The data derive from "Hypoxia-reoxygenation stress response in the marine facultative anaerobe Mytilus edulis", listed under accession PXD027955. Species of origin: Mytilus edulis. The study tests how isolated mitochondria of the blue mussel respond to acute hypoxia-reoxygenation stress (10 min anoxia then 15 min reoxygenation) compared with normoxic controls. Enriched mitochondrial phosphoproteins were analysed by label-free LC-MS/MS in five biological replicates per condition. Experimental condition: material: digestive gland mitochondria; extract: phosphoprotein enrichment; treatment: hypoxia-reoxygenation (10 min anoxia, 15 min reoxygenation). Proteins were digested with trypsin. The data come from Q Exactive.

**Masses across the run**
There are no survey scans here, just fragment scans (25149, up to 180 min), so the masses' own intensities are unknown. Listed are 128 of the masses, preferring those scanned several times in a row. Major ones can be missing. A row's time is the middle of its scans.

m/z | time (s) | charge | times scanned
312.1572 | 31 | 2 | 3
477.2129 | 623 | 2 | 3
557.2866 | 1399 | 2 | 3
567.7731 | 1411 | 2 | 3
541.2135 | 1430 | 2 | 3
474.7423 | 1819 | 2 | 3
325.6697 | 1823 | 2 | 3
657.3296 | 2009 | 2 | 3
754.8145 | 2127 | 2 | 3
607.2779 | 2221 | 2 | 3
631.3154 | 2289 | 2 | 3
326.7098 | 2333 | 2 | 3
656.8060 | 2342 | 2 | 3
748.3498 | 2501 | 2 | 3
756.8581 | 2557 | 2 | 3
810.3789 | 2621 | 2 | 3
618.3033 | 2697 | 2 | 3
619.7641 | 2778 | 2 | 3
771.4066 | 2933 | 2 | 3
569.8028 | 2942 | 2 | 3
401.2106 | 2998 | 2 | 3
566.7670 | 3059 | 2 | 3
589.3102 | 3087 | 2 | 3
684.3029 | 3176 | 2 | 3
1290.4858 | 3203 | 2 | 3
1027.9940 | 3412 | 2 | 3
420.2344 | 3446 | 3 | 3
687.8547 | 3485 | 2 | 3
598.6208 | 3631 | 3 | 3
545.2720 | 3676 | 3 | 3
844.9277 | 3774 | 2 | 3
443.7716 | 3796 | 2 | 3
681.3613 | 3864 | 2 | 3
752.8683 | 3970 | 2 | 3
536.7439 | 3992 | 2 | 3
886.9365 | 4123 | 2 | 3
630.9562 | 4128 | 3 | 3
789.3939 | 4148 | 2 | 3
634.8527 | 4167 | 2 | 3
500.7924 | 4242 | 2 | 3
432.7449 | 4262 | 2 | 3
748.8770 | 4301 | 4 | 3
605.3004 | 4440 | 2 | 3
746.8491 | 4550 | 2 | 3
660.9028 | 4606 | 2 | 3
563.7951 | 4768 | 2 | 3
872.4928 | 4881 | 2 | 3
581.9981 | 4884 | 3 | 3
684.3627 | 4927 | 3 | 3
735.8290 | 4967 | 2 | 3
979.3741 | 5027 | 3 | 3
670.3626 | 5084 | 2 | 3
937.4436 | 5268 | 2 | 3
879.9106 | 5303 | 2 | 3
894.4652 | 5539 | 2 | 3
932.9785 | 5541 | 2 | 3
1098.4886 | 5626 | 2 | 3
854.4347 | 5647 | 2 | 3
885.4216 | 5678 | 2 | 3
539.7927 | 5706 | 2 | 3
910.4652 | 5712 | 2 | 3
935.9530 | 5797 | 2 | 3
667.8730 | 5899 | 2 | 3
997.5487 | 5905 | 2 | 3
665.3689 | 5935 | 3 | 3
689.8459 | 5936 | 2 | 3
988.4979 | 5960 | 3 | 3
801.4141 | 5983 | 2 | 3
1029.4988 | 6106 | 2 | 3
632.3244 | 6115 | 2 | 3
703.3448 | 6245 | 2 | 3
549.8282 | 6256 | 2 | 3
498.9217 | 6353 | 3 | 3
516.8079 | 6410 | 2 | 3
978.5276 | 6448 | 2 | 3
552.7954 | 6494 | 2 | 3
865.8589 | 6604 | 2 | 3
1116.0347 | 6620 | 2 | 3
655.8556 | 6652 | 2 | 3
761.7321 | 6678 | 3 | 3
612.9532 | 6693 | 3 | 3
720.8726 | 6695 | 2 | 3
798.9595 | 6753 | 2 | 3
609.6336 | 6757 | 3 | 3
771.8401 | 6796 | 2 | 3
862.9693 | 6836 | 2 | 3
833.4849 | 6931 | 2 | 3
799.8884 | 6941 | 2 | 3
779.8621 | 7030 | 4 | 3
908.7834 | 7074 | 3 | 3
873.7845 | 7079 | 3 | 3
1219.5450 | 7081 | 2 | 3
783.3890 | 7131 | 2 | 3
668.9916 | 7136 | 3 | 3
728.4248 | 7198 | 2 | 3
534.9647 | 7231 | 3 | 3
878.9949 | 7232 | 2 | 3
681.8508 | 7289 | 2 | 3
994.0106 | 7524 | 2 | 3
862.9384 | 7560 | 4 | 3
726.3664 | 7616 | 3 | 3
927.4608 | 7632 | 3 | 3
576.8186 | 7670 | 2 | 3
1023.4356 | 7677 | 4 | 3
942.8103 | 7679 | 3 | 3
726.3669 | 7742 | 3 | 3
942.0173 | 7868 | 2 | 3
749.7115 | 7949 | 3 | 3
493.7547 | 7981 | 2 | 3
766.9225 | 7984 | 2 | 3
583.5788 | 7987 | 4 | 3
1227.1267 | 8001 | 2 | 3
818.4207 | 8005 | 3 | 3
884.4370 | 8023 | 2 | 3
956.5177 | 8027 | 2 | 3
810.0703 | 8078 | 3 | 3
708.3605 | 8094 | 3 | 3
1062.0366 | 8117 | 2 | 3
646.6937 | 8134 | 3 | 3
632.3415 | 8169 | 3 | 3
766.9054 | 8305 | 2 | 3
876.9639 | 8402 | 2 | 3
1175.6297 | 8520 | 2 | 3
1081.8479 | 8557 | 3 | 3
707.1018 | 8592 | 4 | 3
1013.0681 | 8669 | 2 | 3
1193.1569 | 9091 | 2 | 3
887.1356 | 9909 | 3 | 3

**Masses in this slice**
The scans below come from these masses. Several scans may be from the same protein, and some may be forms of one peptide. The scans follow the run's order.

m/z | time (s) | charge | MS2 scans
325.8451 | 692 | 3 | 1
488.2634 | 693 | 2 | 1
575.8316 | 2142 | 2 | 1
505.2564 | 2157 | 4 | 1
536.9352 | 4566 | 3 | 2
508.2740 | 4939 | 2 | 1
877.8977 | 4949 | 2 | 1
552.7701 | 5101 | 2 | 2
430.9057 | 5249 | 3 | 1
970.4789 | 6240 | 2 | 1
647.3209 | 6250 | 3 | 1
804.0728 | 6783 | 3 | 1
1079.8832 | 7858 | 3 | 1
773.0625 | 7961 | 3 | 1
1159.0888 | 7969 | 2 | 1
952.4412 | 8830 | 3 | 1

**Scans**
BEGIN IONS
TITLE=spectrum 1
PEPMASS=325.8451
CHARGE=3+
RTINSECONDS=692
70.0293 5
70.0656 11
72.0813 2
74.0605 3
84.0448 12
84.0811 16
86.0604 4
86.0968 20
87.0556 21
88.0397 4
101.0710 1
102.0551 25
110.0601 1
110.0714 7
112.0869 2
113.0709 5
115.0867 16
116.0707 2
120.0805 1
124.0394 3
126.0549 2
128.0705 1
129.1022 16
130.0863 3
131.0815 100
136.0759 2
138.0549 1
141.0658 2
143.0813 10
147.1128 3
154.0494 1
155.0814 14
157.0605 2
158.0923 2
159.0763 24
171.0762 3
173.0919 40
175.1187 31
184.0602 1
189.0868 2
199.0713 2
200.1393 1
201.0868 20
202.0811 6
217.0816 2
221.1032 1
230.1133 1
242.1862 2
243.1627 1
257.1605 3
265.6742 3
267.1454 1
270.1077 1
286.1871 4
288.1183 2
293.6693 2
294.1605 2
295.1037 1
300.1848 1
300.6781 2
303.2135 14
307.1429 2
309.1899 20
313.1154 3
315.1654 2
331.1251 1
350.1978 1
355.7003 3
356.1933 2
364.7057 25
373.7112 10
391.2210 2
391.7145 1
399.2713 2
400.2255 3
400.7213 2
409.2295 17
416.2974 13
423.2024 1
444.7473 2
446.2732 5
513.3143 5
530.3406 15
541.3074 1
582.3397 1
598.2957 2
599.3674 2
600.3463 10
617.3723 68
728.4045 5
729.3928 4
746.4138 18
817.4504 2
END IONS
Annotated peaks: 131.08 -> a2 | 617.37 -> y5 | 173.09 -> internal-AE-CO | 175.12 -> y1 | 364.71 -> y6-H2O 2+ | 102.06 -> Imm-E | 159.08 -> b2 | 87.06 -> Imm-N | 309.19 -> y5 2+ | 201.09 -> internal-AE | 86.10 -> Imm-L/I | 746.41 -> y6 | 409.23 -> y7 2+ | 84.08 -> Imm-K-NH3 | 115.09 -> internal-AA-CO | 530.34 -> y4 | 303.21 -> y2 | 416.30 -> y3 | 84.04 -> Imm-E-H2O | 373.71 -> y6 2+ | 143.08 -> internal-AA | 600.35 -> y5-NH3 | 202.08 -> internal-SN | 728.40 -> y6-H2O | 513.31 -> y4-NH3 | 286.19 -> y2-NH3 | 729.39 -> y6-NH3 | 400.23 -> y7-H2O 2+ | 265.67 -> y4 2+ | 313.12 -> internal-ESN-H2O | 257.16 -> y4-NH3 2+ | 141.07 -> b2-H2O | 599.37 -> y5-H2O | 300.68 -> y5-NH3 2+ | 199.07 -> internal-ES-H2O | 112.09 -> Imm-R-NH3 | 158.09 -> y1-NH3 | 315.17 -> internal-SNL | 444.75 -> y8 2+ | 217.08 -> internal-ES | 242.19 -> internal-LK | 288.12 -> internal-AES | 817.45 -> y7 | 399.27 -> y3-NH3 | 189.09 -> internal-ES-CO | 230.11 -> b3 | 331.13 -> internal-ESN | 270.11 -> internal-AES-H2O | 200.14 -> y3-NH3 2+ | 300.18 -> y5-H2O 2+
Peptide: SAAESNLKR, probability 0.99
From: aldehyde dehydrogenase (NAD(+)) (MEDL_37064, A0A8S3T4E0)

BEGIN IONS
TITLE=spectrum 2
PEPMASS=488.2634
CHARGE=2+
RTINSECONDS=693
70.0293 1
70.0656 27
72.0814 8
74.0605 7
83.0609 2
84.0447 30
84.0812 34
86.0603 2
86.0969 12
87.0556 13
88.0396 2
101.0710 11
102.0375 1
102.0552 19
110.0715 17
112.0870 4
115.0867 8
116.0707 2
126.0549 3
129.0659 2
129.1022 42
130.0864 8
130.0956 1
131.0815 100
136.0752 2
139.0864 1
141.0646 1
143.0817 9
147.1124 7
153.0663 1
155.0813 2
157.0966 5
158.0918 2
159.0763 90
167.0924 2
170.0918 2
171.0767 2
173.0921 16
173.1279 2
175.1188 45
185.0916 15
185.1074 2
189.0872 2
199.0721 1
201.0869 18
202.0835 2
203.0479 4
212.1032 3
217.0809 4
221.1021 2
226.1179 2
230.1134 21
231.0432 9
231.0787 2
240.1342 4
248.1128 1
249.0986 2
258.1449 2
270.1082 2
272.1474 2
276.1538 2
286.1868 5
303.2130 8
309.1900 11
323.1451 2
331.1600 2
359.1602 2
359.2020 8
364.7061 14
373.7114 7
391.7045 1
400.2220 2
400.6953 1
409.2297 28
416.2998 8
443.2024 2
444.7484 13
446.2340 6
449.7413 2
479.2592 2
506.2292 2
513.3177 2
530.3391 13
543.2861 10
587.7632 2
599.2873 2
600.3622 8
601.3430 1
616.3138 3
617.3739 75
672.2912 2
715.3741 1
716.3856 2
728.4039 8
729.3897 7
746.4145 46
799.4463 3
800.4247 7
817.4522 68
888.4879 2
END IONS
Same neutral mass as scan 1, at another charge and at about the same time. Shared peaks include scan 1's y4, y5, y5 2+, y6, y6 2+, y7, y7 2+ and y8 2+.
Annotated peaks: 131.08 -> a2 | 159.08 -> b2 | 617.37 -> y5 | 817.45 -> y7 | 746.41 -> y6 | 175.12 -> y1 | 84.08 -> Imm-K-NH3 | 84.04 -> Imm-E-H2O | 409.23 -> y7 2+ | 230.11 -> b3 | 102.06 -> Imm-E | 201.09 -> internal-AE | 173.09 -> internal-AE-CO | 364.71 -> y6-H2O 2+ | 87.06 -> Imm-N | 444.75 -> y8 2+ | 530.34 -> y4 | 86.10 -> Imm-L/I | 309.19 -> y5 2+ | 143.08 -> internal-AA | 416.30 -> y3 | 115.09 -> internal-AA-CO | 303.21 -> y2 | 728.40 -> y6-H2O | 729.39 -> y6-NH3 | 373.71 -> y6 2+ | 800.42 -> y7-NH3 | 286.19 -> y2-NH3 | 217.08 -> internal-ES | 112.09 -> Imm-R-NH3 | 799.45 -> y7-H2O | 212.10 -> b3-H2O | 158.09 -> y1-NH3 | 202.08 -> internal-SN | 888.49 -> y8 | 331.16 -> a4 | 189.09 -> internal-ES-CO | 400.22 -> y7-H2O 2+ | 513.32 -> y4-NH3 | 359.16 -> b4 | 479.26 -> prec-H2O 2+ | 199.07 -> internal-ES-H2O | 141.06 -> b2-H2O
Peptide: SAAESNLKR, probability 0.99
From: aldehyde dehydrogenase (NAD(+)) (MEDL_37064, A0A8S3T4E0)

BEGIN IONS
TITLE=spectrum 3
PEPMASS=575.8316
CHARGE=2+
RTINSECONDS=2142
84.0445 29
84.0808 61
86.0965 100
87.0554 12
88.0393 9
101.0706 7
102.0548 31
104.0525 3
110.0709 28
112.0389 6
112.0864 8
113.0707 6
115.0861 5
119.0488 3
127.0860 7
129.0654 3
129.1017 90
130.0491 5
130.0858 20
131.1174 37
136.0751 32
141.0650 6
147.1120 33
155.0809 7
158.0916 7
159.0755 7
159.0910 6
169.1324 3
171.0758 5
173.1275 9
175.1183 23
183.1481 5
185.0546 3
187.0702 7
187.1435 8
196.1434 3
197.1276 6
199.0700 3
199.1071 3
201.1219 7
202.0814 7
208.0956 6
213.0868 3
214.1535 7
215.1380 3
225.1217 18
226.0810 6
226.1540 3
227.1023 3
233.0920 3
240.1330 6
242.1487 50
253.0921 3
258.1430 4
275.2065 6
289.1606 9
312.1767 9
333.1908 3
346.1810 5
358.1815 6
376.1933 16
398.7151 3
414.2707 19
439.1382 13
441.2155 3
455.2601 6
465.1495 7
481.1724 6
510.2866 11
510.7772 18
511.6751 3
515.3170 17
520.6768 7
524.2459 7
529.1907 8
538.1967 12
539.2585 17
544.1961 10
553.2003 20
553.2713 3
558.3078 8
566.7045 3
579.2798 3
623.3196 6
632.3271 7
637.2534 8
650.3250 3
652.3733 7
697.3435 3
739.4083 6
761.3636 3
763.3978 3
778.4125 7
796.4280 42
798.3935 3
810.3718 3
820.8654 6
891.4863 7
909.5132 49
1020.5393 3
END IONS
Annotated peaks: 86.10 -> Imm-L/I | 129.10 -> y1-H2O | 84.08 -> Imm-K-NH3 | 242.15 -> b2 | 909.51 -> y9 | 796.43 -> y8 | 147.11 -> y1 | 84.04 -> Imm-Q-NH3 | 110.07 -> Imm-H | 130.09 -> y1-NH3 | 414.27 -> y4 | 225.12 -> b2-NH3 | 510.78 -> y10-NH3 2+ | 515.32 -> y5 | 510.29 -> y10-H2O 2+ | 652.37 -> y6 | 101.07 -> Imm-Q | 214.15 -> a2 | 778.41 -> y8-H2O | 240.13 -> internal-IGS-H2O | 455.26 -> y9 2+ | 739.41 -> y7 | 258.14 -> internal-IGS | 1020.54 -> y10-NH3 | 398.72 -> y8 2+
Peptide: LQIGSHTGPIK, probability 0.99
From: E3.1.3.5 (MEDL_37563, A0A8S3T186)

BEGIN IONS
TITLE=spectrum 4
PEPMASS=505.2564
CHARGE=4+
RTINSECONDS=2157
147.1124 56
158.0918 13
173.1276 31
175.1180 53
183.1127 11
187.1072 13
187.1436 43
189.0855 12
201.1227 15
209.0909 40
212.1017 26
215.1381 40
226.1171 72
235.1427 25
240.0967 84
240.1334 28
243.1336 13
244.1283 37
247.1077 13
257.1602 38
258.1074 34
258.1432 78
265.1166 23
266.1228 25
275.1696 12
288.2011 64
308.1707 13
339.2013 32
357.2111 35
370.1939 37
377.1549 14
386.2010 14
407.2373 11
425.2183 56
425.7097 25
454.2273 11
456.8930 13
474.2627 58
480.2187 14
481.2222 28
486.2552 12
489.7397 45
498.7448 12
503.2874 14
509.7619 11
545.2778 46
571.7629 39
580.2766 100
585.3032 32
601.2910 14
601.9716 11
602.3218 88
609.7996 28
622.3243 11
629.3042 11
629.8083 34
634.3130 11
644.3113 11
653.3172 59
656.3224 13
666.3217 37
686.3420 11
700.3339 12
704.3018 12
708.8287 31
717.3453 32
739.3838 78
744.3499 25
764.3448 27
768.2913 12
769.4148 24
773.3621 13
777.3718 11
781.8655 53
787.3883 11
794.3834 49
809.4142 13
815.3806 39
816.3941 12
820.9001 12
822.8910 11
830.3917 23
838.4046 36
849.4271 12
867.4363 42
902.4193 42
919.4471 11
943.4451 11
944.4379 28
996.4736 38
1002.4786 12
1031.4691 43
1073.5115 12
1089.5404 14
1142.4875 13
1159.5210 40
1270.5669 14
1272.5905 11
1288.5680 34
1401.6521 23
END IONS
Annotated peaks: 258.14 -> y2-NH3 | 653.32 -> y11 2+ | 147.11 -> y1 | 781.87 -> y13 2+ | 545.28 -> y9 2+ | 902.42 -> y7-NH3 | 257.16 -> y2-H2O | 838.40 -> y14 2+ | 357.21 -> internal-DKL | 717.35 -> y12 2+ | 708.83 -> y12-NH3 2+ | 609.80 -> y10 2+ | 1089.54 -> y9 | 386.20 -> y3-H2O | 601.29 -> y10-NH3 2+ | 773.36 -> y13-NH3 2+ | 187.11 -> a2 | 275.17 -> y2 | 486.26 -> internal-DKLE | 644.31 -> y11-H2O 2+ | 509.76 -> y8 2+ | 601.97 -> y15 3+ | 919.45 -> y7
Peptide: VDKLEQSEAVRTEEEQK, probability 0.99
From: Clathrin heavy chain (MEDL_5852, A0A8S3Q3R5)

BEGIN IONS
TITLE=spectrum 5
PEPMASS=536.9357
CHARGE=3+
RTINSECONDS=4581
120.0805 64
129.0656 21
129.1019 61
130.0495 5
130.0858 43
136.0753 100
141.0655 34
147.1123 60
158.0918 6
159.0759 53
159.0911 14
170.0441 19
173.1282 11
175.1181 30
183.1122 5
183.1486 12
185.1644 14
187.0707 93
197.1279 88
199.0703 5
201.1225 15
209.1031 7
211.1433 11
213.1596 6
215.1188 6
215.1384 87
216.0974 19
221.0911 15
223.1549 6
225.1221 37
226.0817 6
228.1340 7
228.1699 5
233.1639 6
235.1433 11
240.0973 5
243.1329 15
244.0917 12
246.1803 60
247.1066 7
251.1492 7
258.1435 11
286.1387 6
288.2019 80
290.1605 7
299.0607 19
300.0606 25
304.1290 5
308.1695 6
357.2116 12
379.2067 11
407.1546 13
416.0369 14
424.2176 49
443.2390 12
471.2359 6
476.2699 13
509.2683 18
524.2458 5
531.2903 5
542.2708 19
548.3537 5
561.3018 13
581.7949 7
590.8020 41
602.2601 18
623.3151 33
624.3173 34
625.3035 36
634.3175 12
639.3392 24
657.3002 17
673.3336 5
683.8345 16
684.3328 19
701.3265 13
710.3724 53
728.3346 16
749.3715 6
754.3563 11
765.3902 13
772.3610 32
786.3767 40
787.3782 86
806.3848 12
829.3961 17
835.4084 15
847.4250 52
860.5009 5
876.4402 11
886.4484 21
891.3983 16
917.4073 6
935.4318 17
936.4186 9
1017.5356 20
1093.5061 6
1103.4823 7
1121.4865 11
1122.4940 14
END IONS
Annotated peaks: 136.08 -> Imm-Y | 215.14 -> a2 | 129.10 -> y1-H2O | 246.18 -> y2 | 147.11 -> y1 | 710.37 -> y6 | 847.43 -> y7 | 424.22 -> y7 2+ | 130.09 -> y1-NH3 | 590.80 -> y10 2+ | 225.12 -> b2-H2O | 639.34 -> y5 | 1017.54 -> y9 | 684.33 -> y12 2+ M+1 | 509.27 -> y9 2+ | 683.83 -> y12 2+ | 243.13 -> b2 | 407.15 -> internal-GEYG | 476.27 -> y4 | 357.21 -> y3-H2O | 379.21 -> internal-GLHA | 581.79 -> y10-H2O 2+ | 308.17 -> internal-GLH | 471.24 -> internal-YGLH | 228.17 -> y2-H2O
Peptide: ELGEYGLHAYTEVK, probability 0.99
From: aldehyde dehydrogenase (NAD(+)) (MEDL_37064, A0A8S3T4E0)

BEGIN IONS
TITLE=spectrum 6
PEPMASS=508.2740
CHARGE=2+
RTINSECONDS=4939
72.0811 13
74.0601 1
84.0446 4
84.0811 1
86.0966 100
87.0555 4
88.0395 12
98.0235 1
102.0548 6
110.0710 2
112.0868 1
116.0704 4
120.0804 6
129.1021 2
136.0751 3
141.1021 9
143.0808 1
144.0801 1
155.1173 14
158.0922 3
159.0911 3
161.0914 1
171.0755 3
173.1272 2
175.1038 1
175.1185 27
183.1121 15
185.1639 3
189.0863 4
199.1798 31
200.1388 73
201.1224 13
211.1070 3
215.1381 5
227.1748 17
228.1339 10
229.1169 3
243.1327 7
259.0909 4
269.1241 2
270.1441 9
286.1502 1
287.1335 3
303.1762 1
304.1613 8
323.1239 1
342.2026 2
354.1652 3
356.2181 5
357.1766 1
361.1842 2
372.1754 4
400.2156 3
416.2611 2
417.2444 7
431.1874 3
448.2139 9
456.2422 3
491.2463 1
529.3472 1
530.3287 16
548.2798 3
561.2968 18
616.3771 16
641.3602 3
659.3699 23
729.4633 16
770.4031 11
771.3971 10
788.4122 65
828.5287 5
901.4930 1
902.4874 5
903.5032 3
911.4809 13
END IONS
Annotated peaks: 86.10 -> Imm-L/I | 200.14 -> a2 | 788.41 -> y6 | 175.12 -> y1 | 659.37 -> y5 | 530.33 -> y4 | 770.40 -> y6-H2O | 228.13 -> b2 | 304.16 -> y2 | 243.13 -> internal-IE | 417.24 -> y3 | 102.05 -> Imm-E | 215.14 -> internal-IE-CO | 372.18 -> internal-IEE | 259.09 -> internal-EE | 87.06 -> a1 | 84.04 -> Imm-E-H2O | 287.13 -> y2-NH3 | 354.17 -> internal-IEE-H2O | 211.11 -> b2-NH3 | 641.36 -> y5-H2O | 158.09 -> y1-NH3 | 400.22 -> y3-NH3 | 112.09 -> Imm-R-NH3 | 286.15 -> y2-H2O | 357.18 -> b3 | 901.49 -> y7
Peptide: NIEELIER, probability 0.99
From: aldehyde dehydrogenase (NAD(+)) (MEDL_37064, A0A8S3T4E0)
Probably mixed in: LLEVLSGER (2+), giving 227.17 -> b2 | 356.22 -> b3 | 361.18 -> y3 | 448.21 -> y4 | 561.30 -> y5 | 902.49 -> y8

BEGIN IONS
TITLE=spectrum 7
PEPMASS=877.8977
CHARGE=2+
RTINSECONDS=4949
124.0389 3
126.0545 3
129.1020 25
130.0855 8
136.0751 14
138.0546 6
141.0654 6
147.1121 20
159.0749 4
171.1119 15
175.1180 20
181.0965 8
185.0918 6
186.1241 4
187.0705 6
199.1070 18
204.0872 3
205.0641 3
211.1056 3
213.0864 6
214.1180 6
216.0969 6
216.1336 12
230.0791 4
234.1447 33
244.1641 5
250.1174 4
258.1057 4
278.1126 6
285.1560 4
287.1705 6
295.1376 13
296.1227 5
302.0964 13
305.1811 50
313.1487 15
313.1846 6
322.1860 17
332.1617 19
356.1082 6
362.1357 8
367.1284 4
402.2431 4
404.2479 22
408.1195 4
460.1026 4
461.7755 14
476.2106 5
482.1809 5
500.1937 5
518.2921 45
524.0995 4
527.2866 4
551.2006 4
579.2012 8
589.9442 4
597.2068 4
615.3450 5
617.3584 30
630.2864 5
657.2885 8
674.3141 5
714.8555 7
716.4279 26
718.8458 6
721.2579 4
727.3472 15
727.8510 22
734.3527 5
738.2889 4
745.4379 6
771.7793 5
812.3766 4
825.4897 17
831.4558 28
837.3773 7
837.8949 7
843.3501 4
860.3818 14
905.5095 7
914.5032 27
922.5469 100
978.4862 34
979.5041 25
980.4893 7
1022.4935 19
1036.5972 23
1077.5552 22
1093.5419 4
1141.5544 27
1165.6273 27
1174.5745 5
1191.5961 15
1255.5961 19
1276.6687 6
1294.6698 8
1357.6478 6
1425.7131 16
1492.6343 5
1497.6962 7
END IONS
Annotated peaks: 305.18 -> y3 | 518.29 -> y5 | 978.49 -> y9 | 234.14 -> y2 | 617.36 -> y6 | 831.46 -> y8 | 1141.55 -> y10 | 716.43 -> y7 | 129.10 -> y1-H2O | 1077.56 -> y10-CH4SO | 727.85 -> y13 2+ M+1 | 404.25 -> y4 | 147.11 -> y1 | 1255.60 -> y11 | 727.35 -> y13 2+ | 1191.60 -> y11-CH4SO | 313.15 -> internal-PTN | 136.08 -> Imm-Y | 295.14 -> internal-PTN-H2O | 302.10 -> b3 | 216.13 -> y2-H2O | 362.14 -> internal-M[Oxidation]DV | 130.09 -> y1-NH3 | 287.17 -> y3-H2O | 187.07 -> b2 | 718.85 -> y13-NH3 2+ | 313.18 -> internal-VVN | 500.19 -> b5 | 482.18 -> b5-H2O | 476.21 -> internal-PTNY | 159.07 -> a2 | 597.21 -> b6-NH3 | 285.16 -> internal-NVA
Peptide: ADDPTNYM[Oxidation]DVVNVASK, probability 0.99
From: Clathrin heavy chain (MEDL_5852, A0A8S3Q3R5)

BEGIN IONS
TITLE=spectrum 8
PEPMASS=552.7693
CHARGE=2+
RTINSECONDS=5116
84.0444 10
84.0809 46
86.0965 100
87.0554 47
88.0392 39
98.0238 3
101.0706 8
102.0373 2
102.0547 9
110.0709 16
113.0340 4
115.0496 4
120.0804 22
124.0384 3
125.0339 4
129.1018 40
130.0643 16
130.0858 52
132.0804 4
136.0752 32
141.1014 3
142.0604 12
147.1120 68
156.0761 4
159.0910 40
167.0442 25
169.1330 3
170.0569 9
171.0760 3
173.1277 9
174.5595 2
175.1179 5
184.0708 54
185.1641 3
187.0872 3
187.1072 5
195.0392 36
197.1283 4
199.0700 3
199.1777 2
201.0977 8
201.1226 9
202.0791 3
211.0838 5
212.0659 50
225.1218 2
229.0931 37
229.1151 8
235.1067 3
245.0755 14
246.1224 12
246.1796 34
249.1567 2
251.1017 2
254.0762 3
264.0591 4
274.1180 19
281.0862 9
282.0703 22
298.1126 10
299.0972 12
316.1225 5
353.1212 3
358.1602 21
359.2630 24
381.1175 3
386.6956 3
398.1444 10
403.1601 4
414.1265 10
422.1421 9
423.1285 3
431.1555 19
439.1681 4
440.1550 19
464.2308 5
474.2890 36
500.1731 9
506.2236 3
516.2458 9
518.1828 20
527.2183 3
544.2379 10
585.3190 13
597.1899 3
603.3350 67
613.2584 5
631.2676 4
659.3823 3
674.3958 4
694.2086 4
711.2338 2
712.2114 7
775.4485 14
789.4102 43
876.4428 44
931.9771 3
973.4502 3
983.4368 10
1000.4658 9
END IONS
Annotated peaks: 86.10 -> Imm-L/I | 147.11 -> y1 | 603.34 -> y5 | 184.07 -> internal-NS-H2O | 130.09 -> y1-NH3 | 212.07 -> b2-NH3 | 87.06 -> a1 | 84.08 -> Imm-K-NH3 | 876.44 -> y7 | 789.41 -> y6 | 159.09 -> Imm-W | 129.10 -> y1-H2O | 88.04 -> Imm-D | 229.09 -> b2 | 474.29 -> y4 | 246.18 -> y2 | 359.26 -> y3 | 358.16 -> internal-EDL | 518.18 -> internal-SWED | 274.12 -> internal-SW | 431.16 -> internal-WED | 245.08 -> internal-ED | 585.32 -> y5-H2O | 299.10 -> b3-NH3 | 246.12 -> internal-SW-CO | 298.11 -> b3-H2O | 84.04 -> Imm-E-H2O | 544.24 -> internal-WEDL | 201.12 -> internal-DL-CO | 102.05 -> Imm-E | 229.12 -> internal-DL | 201.10 -> a2 | 316.12 -> b3 | 211.08 -> b2-H2O | 403.16 -> internal-SWE | 973.45 -> y8-NH3 | 386.70 -> y6-NH3 2+ | 202.08 -> internal-NS
Peptide: NNSWEDLVK, probability 0.99
From: Clathrin heavy chain (MEDL_5852, A0A8S3Q3R5)

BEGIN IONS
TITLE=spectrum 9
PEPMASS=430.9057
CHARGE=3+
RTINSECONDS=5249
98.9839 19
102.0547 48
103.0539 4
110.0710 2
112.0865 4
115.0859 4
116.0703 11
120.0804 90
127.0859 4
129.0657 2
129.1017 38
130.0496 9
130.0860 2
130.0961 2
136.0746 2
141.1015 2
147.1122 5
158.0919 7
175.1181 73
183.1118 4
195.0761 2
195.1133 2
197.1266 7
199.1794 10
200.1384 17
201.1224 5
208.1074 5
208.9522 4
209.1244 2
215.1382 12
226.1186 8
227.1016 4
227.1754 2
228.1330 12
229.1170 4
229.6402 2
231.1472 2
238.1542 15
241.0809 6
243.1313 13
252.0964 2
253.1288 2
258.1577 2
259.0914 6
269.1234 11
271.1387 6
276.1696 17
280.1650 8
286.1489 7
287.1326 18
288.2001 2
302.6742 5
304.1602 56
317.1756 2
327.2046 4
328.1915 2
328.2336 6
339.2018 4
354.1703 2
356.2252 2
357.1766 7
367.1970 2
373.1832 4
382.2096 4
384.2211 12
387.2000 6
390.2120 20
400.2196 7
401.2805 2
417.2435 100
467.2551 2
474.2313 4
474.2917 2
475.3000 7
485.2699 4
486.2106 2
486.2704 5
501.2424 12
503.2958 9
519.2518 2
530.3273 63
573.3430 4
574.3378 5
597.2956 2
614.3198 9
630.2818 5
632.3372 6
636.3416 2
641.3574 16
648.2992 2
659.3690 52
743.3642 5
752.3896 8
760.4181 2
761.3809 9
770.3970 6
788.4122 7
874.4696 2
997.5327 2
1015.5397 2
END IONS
Against scan 6, the neutral mass is about 275.16 Da heavier. Recurring here: that scan's y1, y2, y3, y4, y5 and y6. Moved by the same mass: that scan's b2 to 503.30 (b4 here), b3 to 632.34 (b5 here).
Annotated peaks: 417.24 -> y3 | 120.08 -> Imm-F | 175.12 -> y1 | 530.33 -> y4 | 304.16 -> y2 | 659.37 -> y5 | 102.05 -> Imm-E | 390.21 -> b3 | 287.13 -> y2-NH3 | 200.14 -> internal-NI-CO | 276.17 -> b2 | 641.36 -> y5-H2O | 243.13 -> internal-IE | 228.13 -> internal-NI | 215.14 -> internal-IE-CO | 199.18 -> internal-LI-CO | 503.30 -> b4 | 761.38 -> b6 | 400.22 -> y3-NH3 | 158.09 -> y1-NH3 | 475.30 -> a4 | 357.18 -> internal-NIE | 788.41 -> y6 | 286.15 -> y2-H2O | 259.09 -> internal-EE | 632.34 -> b5 | 770.40 -> y6-H2O | 241.08 -> internal-EE-H2O | 486.27 -> b4-NH3 | 743.36 -> b6-H2O | 112.09 -> Imm-R-NH3 | 485.27 -> b8-H2O 2+ | 373.18 -> b3-NH3 | 227.18 -> internal-LI | 258.16 -> b2-H2O | 874.47 -> b7 | 209.12 -> y3 2+ | 356.23 -> internal-KNI | 997.53 -> y8-H2O | 1015.54 -> y8
Peptide: FKNIEELIER, probability 0.95
From: aldehyde dehydrogenase (NAD(+)) (MEDL_37064, A0A8S3T4E0)

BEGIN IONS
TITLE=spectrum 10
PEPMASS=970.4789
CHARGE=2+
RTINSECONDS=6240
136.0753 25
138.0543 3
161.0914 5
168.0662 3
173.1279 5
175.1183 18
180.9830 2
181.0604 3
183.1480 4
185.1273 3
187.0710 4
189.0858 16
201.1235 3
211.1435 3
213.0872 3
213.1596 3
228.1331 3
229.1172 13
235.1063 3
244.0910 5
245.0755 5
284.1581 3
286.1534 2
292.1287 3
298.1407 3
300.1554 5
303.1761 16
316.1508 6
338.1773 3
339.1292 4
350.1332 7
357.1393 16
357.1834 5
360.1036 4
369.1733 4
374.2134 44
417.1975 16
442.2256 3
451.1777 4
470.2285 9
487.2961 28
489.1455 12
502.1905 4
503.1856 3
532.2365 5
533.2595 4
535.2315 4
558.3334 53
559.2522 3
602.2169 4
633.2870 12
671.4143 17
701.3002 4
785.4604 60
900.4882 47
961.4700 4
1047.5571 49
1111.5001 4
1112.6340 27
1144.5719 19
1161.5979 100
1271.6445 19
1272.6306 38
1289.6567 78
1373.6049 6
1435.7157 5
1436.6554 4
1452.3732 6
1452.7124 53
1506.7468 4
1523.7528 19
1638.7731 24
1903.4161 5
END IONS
Annotated peaks: 1161.60 -> y10 | 1289.66 -> y11 | 785.46 -> y7 | 1452.71 -> y12 | 558.33 -> y5 | 1047.56 -> y9 | 900.49 -> y8 | 374.21 -> y3 | 1272.63 -> y11-NH3 | 487.30 -> y4 | 136.08 -> Imm-Y | 1638.77 -> y14 | 1523.75 -> y13 | 1271.64 -> y11-H2O | 1144.57 -> y10-NH3 | 175.12 -> y1 | 671.41 -> y6 | 303.18 -> y2 | 417.20 -> b4 | 189.09 -> b2 | 229.12 -> internal-ID | 633.29 -> b6-H2O | 350.13 -> internal-DAY | 316.15 -> internal-SID | 173.13 -> internal-SI-CO | 357.18 -> y3-NH3 | 161.09 -> a2 | 300.16 -> internal-IDA | 961.47 -> prec-H2O 2+ | 187.07 -> internal-DA | 284.16 -> b3-H2O | 185.13 -> internal-IA | 292.13 -> internal-YQ | 228.13 -> internal-NI | 235.11 -> internal-AY | 201.12 -> internal-SI | 298.14 -> internal-SID-H2O | 286.15 -> y2-NH3
Peptide: TSIDAYQNFDNIALAQR, probability 0.99
From: Clathrin heavy chain (MEDL_5852, A0A8S3Q3R5)

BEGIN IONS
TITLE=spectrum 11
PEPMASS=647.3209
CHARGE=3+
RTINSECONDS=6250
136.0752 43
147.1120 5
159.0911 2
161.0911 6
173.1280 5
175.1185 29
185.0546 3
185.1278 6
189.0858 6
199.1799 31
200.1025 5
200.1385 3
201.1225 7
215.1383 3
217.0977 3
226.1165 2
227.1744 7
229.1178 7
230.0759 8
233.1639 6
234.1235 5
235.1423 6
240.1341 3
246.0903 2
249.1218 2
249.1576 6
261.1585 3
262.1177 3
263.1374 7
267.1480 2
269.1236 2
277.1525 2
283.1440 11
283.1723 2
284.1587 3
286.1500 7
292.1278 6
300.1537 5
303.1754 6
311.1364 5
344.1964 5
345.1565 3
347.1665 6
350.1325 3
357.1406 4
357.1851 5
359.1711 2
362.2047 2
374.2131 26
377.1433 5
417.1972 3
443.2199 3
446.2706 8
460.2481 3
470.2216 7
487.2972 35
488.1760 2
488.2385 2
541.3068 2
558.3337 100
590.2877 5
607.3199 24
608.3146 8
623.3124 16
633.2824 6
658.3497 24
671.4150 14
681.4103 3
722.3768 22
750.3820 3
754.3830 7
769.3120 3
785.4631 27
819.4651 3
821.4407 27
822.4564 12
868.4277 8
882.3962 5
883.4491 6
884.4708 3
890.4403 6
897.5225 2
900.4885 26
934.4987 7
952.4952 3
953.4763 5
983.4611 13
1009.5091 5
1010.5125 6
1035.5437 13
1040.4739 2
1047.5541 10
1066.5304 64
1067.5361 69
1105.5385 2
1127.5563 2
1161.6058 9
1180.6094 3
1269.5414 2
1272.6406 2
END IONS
Same neutral mass as scan 10, in a different charge state and at about the same time. The peaks in common include that scan's y3, y4, y5, y6, y7, y8, y9 and y10.
Annotated peaks: 558.33 -> y5 | 136.08 -> Imm-Y | 487.30 -> y4 | 175.12 -> y1 | 785.46 -> y7 | 900.49 -> y8 | 374.21 -> y3 | 671.42 -> y6 | 1047.55 -> y9 | 1161.61 -> y10 | 286.15 -> y2-NH3 | 470.22 -> b5-H2O | 303.18 -> y2 | 633.28 -> b6-H2O | 189.09 -> b2 | 883.45 -> y8-NH3 | 161.09 -> a2 | 300.15 -> internal-IDA | 357.19 -> y3-NH3 | 377.14 -> internal-NFD | 417.20 -> b4 | 284.16 -> b3-H2O | 350.13 -> internal-DAY | 488.24 -> b5 | 1272.64 -> y11-NH3 | 1040.47 -> b9 | 541.31 -> y5-NH3 | 1269.54 -> b11
Peptide: TSIDAYQNFDNIALAQR, probability 0.99
From: Clathrin heavy chain (MEDL_5852, A0A8S3Q3R5)

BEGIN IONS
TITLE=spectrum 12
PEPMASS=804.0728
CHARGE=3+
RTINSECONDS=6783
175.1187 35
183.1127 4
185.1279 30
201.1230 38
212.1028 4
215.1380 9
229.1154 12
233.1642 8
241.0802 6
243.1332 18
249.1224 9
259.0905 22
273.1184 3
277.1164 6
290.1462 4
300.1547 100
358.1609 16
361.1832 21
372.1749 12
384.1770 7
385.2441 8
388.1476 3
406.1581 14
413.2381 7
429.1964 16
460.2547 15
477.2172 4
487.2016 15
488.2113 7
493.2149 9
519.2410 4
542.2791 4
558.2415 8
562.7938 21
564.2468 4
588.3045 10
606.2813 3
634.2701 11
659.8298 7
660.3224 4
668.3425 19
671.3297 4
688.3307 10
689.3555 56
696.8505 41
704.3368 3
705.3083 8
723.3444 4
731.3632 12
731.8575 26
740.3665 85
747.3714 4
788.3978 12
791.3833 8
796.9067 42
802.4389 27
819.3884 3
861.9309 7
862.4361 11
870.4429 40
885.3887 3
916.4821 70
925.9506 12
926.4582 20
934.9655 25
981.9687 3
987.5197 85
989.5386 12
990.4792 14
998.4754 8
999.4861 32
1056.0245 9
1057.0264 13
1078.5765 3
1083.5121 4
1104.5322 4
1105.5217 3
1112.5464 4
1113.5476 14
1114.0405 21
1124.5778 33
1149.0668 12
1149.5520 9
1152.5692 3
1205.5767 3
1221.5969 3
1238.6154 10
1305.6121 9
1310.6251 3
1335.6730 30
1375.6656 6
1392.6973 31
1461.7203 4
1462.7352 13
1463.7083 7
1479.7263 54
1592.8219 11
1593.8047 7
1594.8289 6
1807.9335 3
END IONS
Annotated peaks: 300.15 -> b3 | 740.37 -> y14 2+ | 987.52 -> y9 | 916.48 -> y8 | 689.36 -> y6 | 1479.73 -> y14 | 796.91 -> y15 2+ | 696.85 -> y13 2+ | 870.44 -> y16 2+ | 201.12 -> internal-IS | 175.12 -> y1 | 1124.58 -> y10 | 999.49 -> y18 2+ | 1392.70 -> y13 | 185.13 -> b2 | 1335.67 -> y12 | 802.44 -> y7 | 731.86 -> y14-NH3 2+ | 934.97 -> y17 2+ | 259.09 -> internal-EE | 361.18 -> y3 | 1114.04 -> y20 2+ M+1 | 562.79 -> y10 2+ | 926.46 -> y17-NH3 2+ | 668.34 -> y12 2+ | 243.13 -> internal-LE | 429.20 -> internal-ADLE | 358.16 -> internal-DLE | 460.25 -> y4 | 487.20 -> internal-DLEE | 406.16 -> internal-EEF | 990.48 -> y18-H2O 2+ | 1113.55 -> y20 2+ | 1149.07 -> y21 2+ | 229.12 -> internal-DL | 372.17 -> internal-LEE | 925.95 -> y17-H2O 2+ | 788.40 -> y15-NH3 2+ | 731.36 -> y14-H2O 2+ | 862.44 -> y16-NH3 2+ M+1 | 1592.82 -> y15 | 588.30 -> y5 | 688.33 -> y13-NH3 2+ | 1238.62 -> y11 | 1056.02 -> y19 2+ | 215.14 -> internal-IT | 249.12 -> internal-EF-CO | 385.24 -> a4 | 413.24 -> b4 | 861.93 -> y16-NH3 2+ | 659.83 -> y12-NH3 2+ | 241.08 -> internal-EE-H2O | 277.12 -> internal-EF | 1375.67 -> y13-NH3 | 212.10 -> internal-PN | 671.33 -> b6 | 183.11 -> internal-IS-H2O | 1461.72 -> y14-H2O | 542.28 -> b5 | 519.24 -> internal-LEEF | 290.15 -> y2 | 1104.53 -> y20-H2O 2+ | 388.15 -> internal-EEF-H2O | 273.12 -> y2-NH3 | 1221.60 -> y11-NH3
Peptide: LADLEEFISGPNHANITQVADR, probability 0.99
From: Clathrin heavy chain (MEDL_5852, A0A8S3Q3R5)

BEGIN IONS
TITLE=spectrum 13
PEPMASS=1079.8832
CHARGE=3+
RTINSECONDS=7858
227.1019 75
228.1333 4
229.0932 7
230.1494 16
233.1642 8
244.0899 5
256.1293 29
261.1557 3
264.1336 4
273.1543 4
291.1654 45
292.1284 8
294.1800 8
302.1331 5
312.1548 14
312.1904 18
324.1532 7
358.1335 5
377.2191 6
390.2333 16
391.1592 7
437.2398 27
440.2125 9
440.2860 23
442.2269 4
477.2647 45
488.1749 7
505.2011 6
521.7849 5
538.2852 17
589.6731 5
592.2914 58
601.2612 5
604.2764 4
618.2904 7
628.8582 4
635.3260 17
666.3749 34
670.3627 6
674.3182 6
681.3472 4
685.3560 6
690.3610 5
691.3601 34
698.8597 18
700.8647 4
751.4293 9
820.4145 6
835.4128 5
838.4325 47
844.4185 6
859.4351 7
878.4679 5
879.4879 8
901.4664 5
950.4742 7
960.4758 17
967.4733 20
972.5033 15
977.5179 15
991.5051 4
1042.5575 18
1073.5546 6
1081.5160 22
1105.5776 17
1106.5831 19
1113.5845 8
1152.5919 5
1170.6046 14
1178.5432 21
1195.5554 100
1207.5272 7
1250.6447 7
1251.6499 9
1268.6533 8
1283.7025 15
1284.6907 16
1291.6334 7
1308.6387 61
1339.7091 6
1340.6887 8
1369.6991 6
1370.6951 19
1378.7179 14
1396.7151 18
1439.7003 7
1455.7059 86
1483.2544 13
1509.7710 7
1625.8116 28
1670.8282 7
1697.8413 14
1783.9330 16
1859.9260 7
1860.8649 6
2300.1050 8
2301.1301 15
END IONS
Annotated peaks: 1195.56 -> y11 | 1455.71 -> y13 | 227.10 -> internal-PE | 1308.64 -> y12 | 592.29 -> y6 | 838.43 -> y8 | 477.26 -> y5 | 291.17 -> y3 | 691.36 -> y7 | 256.13 -> b3-H2O | 1625.81 -> y15 | 437.24 -> internal-PEPI | 440.29 -> internal-PITK | 1081.52 -> y10 | 967.47 -> y9 | 312.19 -> internal-PIT | 538.29 -> internal-PEPIT | 230.15 -> internal-TK | 390.23 -> y4 | 1378.72 -> b13 | 312.15 -> internal-PDV | 440.21 -> internal-PDVQ | 294.18 -> internal-PIT-H2O | 292.13 -> internal-QY | 1859.93 -> y17 | 391.16 -> internal-NEF | 324.15 -> internal-PEP | 229.09 -> internal-NN | 820.41 -> y8-H2O | 1369.70 -> y25 2+ | 505.20 -> internal-NNEF | 358.13 -> internal-NNE | 244.09 -> internal-NE | 302.13 -> internal-VDS | 681.35 -> b13-NH3 2+ | 228.13 -> internal-VQ | 264.13 -> internal-QY-CO | 442.23 -> internal-TKPD | 273.15 -> y3-H2O
Peptide: SSVPEPITKPDVQYAGIFINNEFVDSVSGK, probability 0.99
From: aldehyde dehydrogenase (NAD(+)) (MEDL_37064, A0A8S3T4E0)

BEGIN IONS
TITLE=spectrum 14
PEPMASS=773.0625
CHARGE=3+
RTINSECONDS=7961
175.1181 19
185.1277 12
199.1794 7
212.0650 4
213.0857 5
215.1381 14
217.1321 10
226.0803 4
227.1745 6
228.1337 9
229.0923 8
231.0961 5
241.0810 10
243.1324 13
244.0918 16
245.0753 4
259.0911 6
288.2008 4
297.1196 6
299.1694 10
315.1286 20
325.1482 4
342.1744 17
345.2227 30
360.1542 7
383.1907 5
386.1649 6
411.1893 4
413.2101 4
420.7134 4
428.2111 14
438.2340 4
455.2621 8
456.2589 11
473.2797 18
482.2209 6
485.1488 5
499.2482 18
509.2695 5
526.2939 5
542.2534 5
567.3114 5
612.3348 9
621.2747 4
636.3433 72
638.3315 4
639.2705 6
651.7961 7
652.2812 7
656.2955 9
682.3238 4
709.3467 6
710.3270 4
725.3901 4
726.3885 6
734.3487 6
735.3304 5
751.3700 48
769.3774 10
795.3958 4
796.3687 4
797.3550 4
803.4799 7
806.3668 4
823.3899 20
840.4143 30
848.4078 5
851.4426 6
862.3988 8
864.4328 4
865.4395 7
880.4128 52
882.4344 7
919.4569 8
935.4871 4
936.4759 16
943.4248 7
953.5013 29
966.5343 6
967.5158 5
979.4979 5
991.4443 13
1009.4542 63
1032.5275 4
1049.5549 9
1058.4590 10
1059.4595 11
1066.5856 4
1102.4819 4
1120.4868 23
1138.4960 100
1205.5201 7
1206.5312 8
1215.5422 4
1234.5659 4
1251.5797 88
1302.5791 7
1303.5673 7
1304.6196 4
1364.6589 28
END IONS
Annotated peaks: 1138.50 -> y9 | 1251.58 -> y10 | 636.34 -> y5 | 1009.45 -> y8 | 880.41 -> y7 | 751.37 -> y6 | 840.41 -> b8 | 345.22 -> y3 | 953.50 -> b9 | 1364.66 -> y11 | 1120.49 -> y9-H2O | 315.13 -> internal-NEA | 823.39 -> b8-NH3 | 175.12 -> y1 | 499.25 -> b5 | 473.28 -> y4 | 342.17 -> internal-LNN | 936.48 -> b9-NH3 | 244.09 -> internal-NE | 215.14 -> internal-IE-CO | 428.21 -> b4 | 243.13 -> internal-IE | 991.44 -> y8-H2O | 185.13 -> b2 | 456.26 -> y4-NH3 | 241.08 -> internal-EE-H2O | 299.17 -> b3 | 228.13 -> internal-IN | 612.33 -> b6 | 1049.55 -> b10-NH3 | 455.26 -> internal-LNNL | 862.40 -> y7-H2O | 229.09 -> internal-NN | 199.18 -> internal-LL-CO | 259.09 -> internal-EE | 227.17 -> internal-LL | 297.12 -> internal-NEA-H2O | 709.35 -> b7-NH3 | 482.22 -> b5-NH3 | 734.35 -> y6-NH3 | 231.10 -> internal-EE-CO | 288.20 -> y2 | 245.08 -> internal-ED | 413.21 -> internal-ALNN | 226.08 -> internal-NE-H2O | 411.19 -> b4-NH3 | 935.49 -> b9-H2O | 1066.59 -> b10
Peptide: AINEALNNLLIEEEDYQGLR, probability 0.99
From: Clathrin heavy chain (MEDL_5852, A0A8S3Q3R5)

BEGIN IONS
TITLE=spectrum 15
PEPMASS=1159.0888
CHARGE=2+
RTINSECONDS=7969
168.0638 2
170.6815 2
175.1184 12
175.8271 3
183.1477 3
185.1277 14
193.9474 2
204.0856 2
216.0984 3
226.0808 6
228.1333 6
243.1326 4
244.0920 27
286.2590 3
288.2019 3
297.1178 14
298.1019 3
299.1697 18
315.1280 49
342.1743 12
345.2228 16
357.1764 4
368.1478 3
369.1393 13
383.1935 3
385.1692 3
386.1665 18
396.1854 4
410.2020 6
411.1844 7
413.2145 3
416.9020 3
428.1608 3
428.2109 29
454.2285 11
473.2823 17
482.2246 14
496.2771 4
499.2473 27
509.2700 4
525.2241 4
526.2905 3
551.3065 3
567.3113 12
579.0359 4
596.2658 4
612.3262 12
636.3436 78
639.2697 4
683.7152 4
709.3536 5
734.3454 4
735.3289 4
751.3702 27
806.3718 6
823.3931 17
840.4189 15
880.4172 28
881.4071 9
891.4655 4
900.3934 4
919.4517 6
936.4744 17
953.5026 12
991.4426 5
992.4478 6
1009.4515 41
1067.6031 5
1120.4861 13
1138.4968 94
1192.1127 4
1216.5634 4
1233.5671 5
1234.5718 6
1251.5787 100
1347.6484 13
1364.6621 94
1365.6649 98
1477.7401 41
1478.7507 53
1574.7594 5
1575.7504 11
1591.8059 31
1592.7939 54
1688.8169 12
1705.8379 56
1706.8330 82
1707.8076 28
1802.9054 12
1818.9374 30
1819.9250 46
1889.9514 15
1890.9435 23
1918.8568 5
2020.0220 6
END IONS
Same neutral mass as scan 14, in a different charge state and at about the same time. Recurring here: that scan's y4, y5, y6, y7, y8, y9, y10 and y11.
Annotated peaks: 1251.58 -> y10 | 1365.66 -> y11 M+1 | 1364.66 -> y11 | 1138.50 -> y9 | 1706.83 -> y14 M+1 | 636.34 -> y5 | 1705.84 -> y14 | 1478.75 -> y12 M+1 | 315.13 -> internal-NEA | 1477.74 -> y12 | 1009.45 -> y8 | 1591.81 -> y13 | 428.21 -> b4 | 880.42 -> y7 | 499.25 -> b5 | 244.09 -> internal-NE | 751.37 -> y6 | 1890.94 -> y16 M+1 | 299.17 -> b3 | 473.28 -> y4 | 823.39 -> b8-NH3 | 936.47 -> b9-NH3 | 345.22 -> y3 | 840.42 -> b8 | 1889.95 -> y16 | 297.12 -> internal-NEA-H2O | 185.13 -> b2 | 482.22 -> b5-NH3 | 1347.65 -> y11-NH3 | 1120.49 -> y9-H2O | 1688.82 -> y14-NH3 | 612.33 -> b6 | 953.50 -> b9 | 342.17 -> internal-LNN | 175.12 -> y1 | 411.18 -> b4-NH3 | 410.20 -> b4-H2O | 228.13 -> internal-IN | 226.08 -> internal-NE-H2O | 1234.57 -> y10-H2O M+1 | 992.45 -> y8-H2O M+1 | 709.35 -> b7-NH3 | 1233.57 -> y10-H2O | 991.44 -> y8-H2O | 1574.76 -> y13-NH3 | 357.18 -> internal-INE | 243.13 -> internal-IE | 734.35 -> y6-NH3 | 288.20 -> y2 | 413.21 -> internal-ALNN | 216.10 -> internal-NE-CO
Peptide: AINEALNNLLIEEEDYQGLR, probability 0.99
From: Clathrin heavy chain (MEDL_5852, A0A8S3Q3R5)

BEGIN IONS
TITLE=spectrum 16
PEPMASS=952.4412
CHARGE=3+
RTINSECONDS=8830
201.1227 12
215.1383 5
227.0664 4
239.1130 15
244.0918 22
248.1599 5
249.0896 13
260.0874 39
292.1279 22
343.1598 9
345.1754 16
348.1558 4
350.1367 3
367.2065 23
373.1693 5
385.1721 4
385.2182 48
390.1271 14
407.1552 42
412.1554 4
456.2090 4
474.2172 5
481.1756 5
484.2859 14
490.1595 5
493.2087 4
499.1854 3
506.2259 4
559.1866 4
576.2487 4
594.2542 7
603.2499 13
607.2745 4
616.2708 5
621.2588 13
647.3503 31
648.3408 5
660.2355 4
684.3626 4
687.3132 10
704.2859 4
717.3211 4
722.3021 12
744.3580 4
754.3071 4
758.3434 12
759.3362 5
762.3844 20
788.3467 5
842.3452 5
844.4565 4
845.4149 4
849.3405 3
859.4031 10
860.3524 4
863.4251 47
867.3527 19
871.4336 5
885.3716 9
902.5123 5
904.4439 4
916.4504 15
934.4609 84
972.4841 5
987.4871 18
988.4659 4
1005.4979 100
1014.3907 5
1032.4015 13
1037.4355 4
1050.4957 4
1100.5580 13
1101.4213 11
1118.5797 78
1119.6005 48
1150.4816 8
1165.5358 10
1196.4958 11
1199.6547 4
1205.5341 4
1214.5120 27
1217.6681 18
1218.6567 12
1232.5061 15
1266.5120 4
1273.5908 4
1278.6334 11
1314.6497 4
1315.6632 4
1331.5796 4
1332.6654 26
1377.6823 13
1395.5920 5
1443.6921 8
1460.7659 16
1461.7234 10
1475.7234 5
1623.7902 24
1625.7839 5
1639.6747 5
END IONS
Annotated peaks: 1005.50 -> y9 | 934.46 -> y8 | 1118.58 -> y10 | 385.22 -> y3 | 863.43 -> y7 | 407.16 -> internal-YQD | 260.09 -> b3 | 647.35 -> y5 | 1214.51 -> b11-H2O | 1332.67 -> y12 | 1623.79 -> y14 | 367.21 -> y3-H2O | 244.09 -> internal-QD | 292.13 -> internal-YQ | 762.38 -> y6 | 867.35 -> b8-H2O | 1217.67 -> y11 | 987.49 -> y9-H2O | 345.18 -> a4 | 916.45 -> y8-H2O | 1232.51 -> b11 | 239.11 -> internal-HT | 484.29 -> y4 | 621.26 -> b6 | 249.09 -> internal-TM[Oxidation] | 1100.56 -> y10-H2O | 1032.40 -> b9 | 603.25 -> b6-H2O | 201.12 -> internal-SI | 722.30 -> b7 | 1101.42 -> b10-H2O | 885.37 -> b8 | 343.16 -> internal-QDV | 1443.69 -> y13-NH3 | 474.22 -> b5 | 215.14 -> internal-IT | 248.16 -> y2 | 1014.39 -> b9-H2O | 1395.59 -> b12 | 373.17 -> b4 | 456.21 -> b5-H2O | 412.16 -> internal-M[Oxidation]TY | 744.36 -> y6-H2O | 506.23 -> internal-YQDV | 348.16 -> internal-M[Oxidation]SI | 1199.65 -> y11-H2O | 704.29 -> b7-H2O | 1315.66 -> y12-NH3 | 1314.65 -> y12-H2O | 845.41 -> y7-H2O | 559.19 -> internal-M[Oxidation]TYM[Oxidation] | 1331.58 -> b12-CH4SO | 988.47 -> y9-NH3 | 350.14 -> internal-TM[Oxidation]T | 499.19 -> internal-TYM[Oxidation]S
Peptide: SGDITM[Oxidation]TYM[Oxidation]SIYQDVLAATDYVHTK, probability 0.99
From: E3.1.3.5 (MEDL_37563, A0A8S3T186)

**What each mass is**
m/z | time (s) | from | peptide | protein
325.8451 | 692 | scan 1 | SAAESNLKR | aldehyde dehydrogenase (NAD(+)) (A0A8S3T4E0)
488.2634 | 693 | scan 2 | SAAESNLKR | aldehyde dehydrogenase (NAD(+)) (A0A8S3T4E0)
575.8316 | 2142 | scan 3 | LQIGSHTGPIK | E3.1.3.5 (A0A8S3T186)
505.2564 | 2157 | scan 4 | VDKLEQSEAVRTEEEQK | Clathrin heavy chain (A0A8S3Q3R5)
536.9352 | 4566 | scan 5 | ELGEYGLHAYTEVK | aldehyde dehydrogenase (NAD(+)) (A0A8S3T4E0)
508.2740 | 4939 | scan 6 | NIEELIER | aldehyde dehydrogenase (NAD(+)) (A0A8S3T4E0)
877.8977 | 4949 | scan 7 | ADDPTNYM[Oxidation]DVVNVASK | Clathrin heavy chain (A0A8S3Q3R5)
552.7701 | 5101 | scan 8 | NNSWEDLVK | Clathrin heavy chain (A0A8S3Q3R5)
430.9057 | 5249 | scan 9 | FKNIEELIER | aldehyde dehydrogenase (NAD(+)) (A0A8S3T4E0)
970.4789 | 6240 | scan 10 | TSIDAYQNFDNIALAQR | Clathrin heavy chain (A0A8S3Q3R5)
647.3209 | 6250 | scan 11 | TSIDAYQNFDNIALAQR | Clathrin heavy chain (A0A8S3Q3R5)
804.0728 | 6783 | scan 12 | LADLEEFISGPNHANITQVADR | Clathrin heavy chain (A0A8S3Q3R5)
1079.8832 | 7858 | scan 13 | SSVPEPITKPDVQYAGIFINNEFVDSVSGK | aldehyde dehydrogenase (NAD(+)) (A0A8S3T4E0)
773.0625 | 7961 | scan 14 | AINEALNNLLIEEEDYQGLR | Clathrin heavy chain (A0A8S3Q3R5)
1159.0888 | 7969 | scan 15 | AINEALNNLLIEEEDYQGLR | Clathrin heavy chain (A0A8S3Q3R5)
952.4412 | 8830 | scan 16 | SGDITM[Oxidation]TYM[Oxidation]SIYQDVLAATDYVHTK | E3.1.3.5 (A0A8S3T186)

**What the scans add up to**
- Scans 1, 2, 5, 6, 9 and 13: 5 peptides of aldehyde dehydrogenase (NAD(+)) (MEDL_37064, A0A8S3T4E0). These scans cover residues 26-55, 276-284, 430-439 and 496-509 of its 520 residues.
- Scans 3 and 16: 2 peptides of E3.1.3.5 (MEDL_37563, A0A8S3T186). These scans cover residues 164-188 and 284-294 of its 513 residues.
- Scans 4, 7, 8, 10, 11, 12, 14 and 15: 6 peptides of Clathrin heavy chain (MEDL_5852, A0A8S3Q3R5). These scans cover residues 1162-1186, 1214-1235, 1493-1529 and 1641-1657 of its 1706 residues.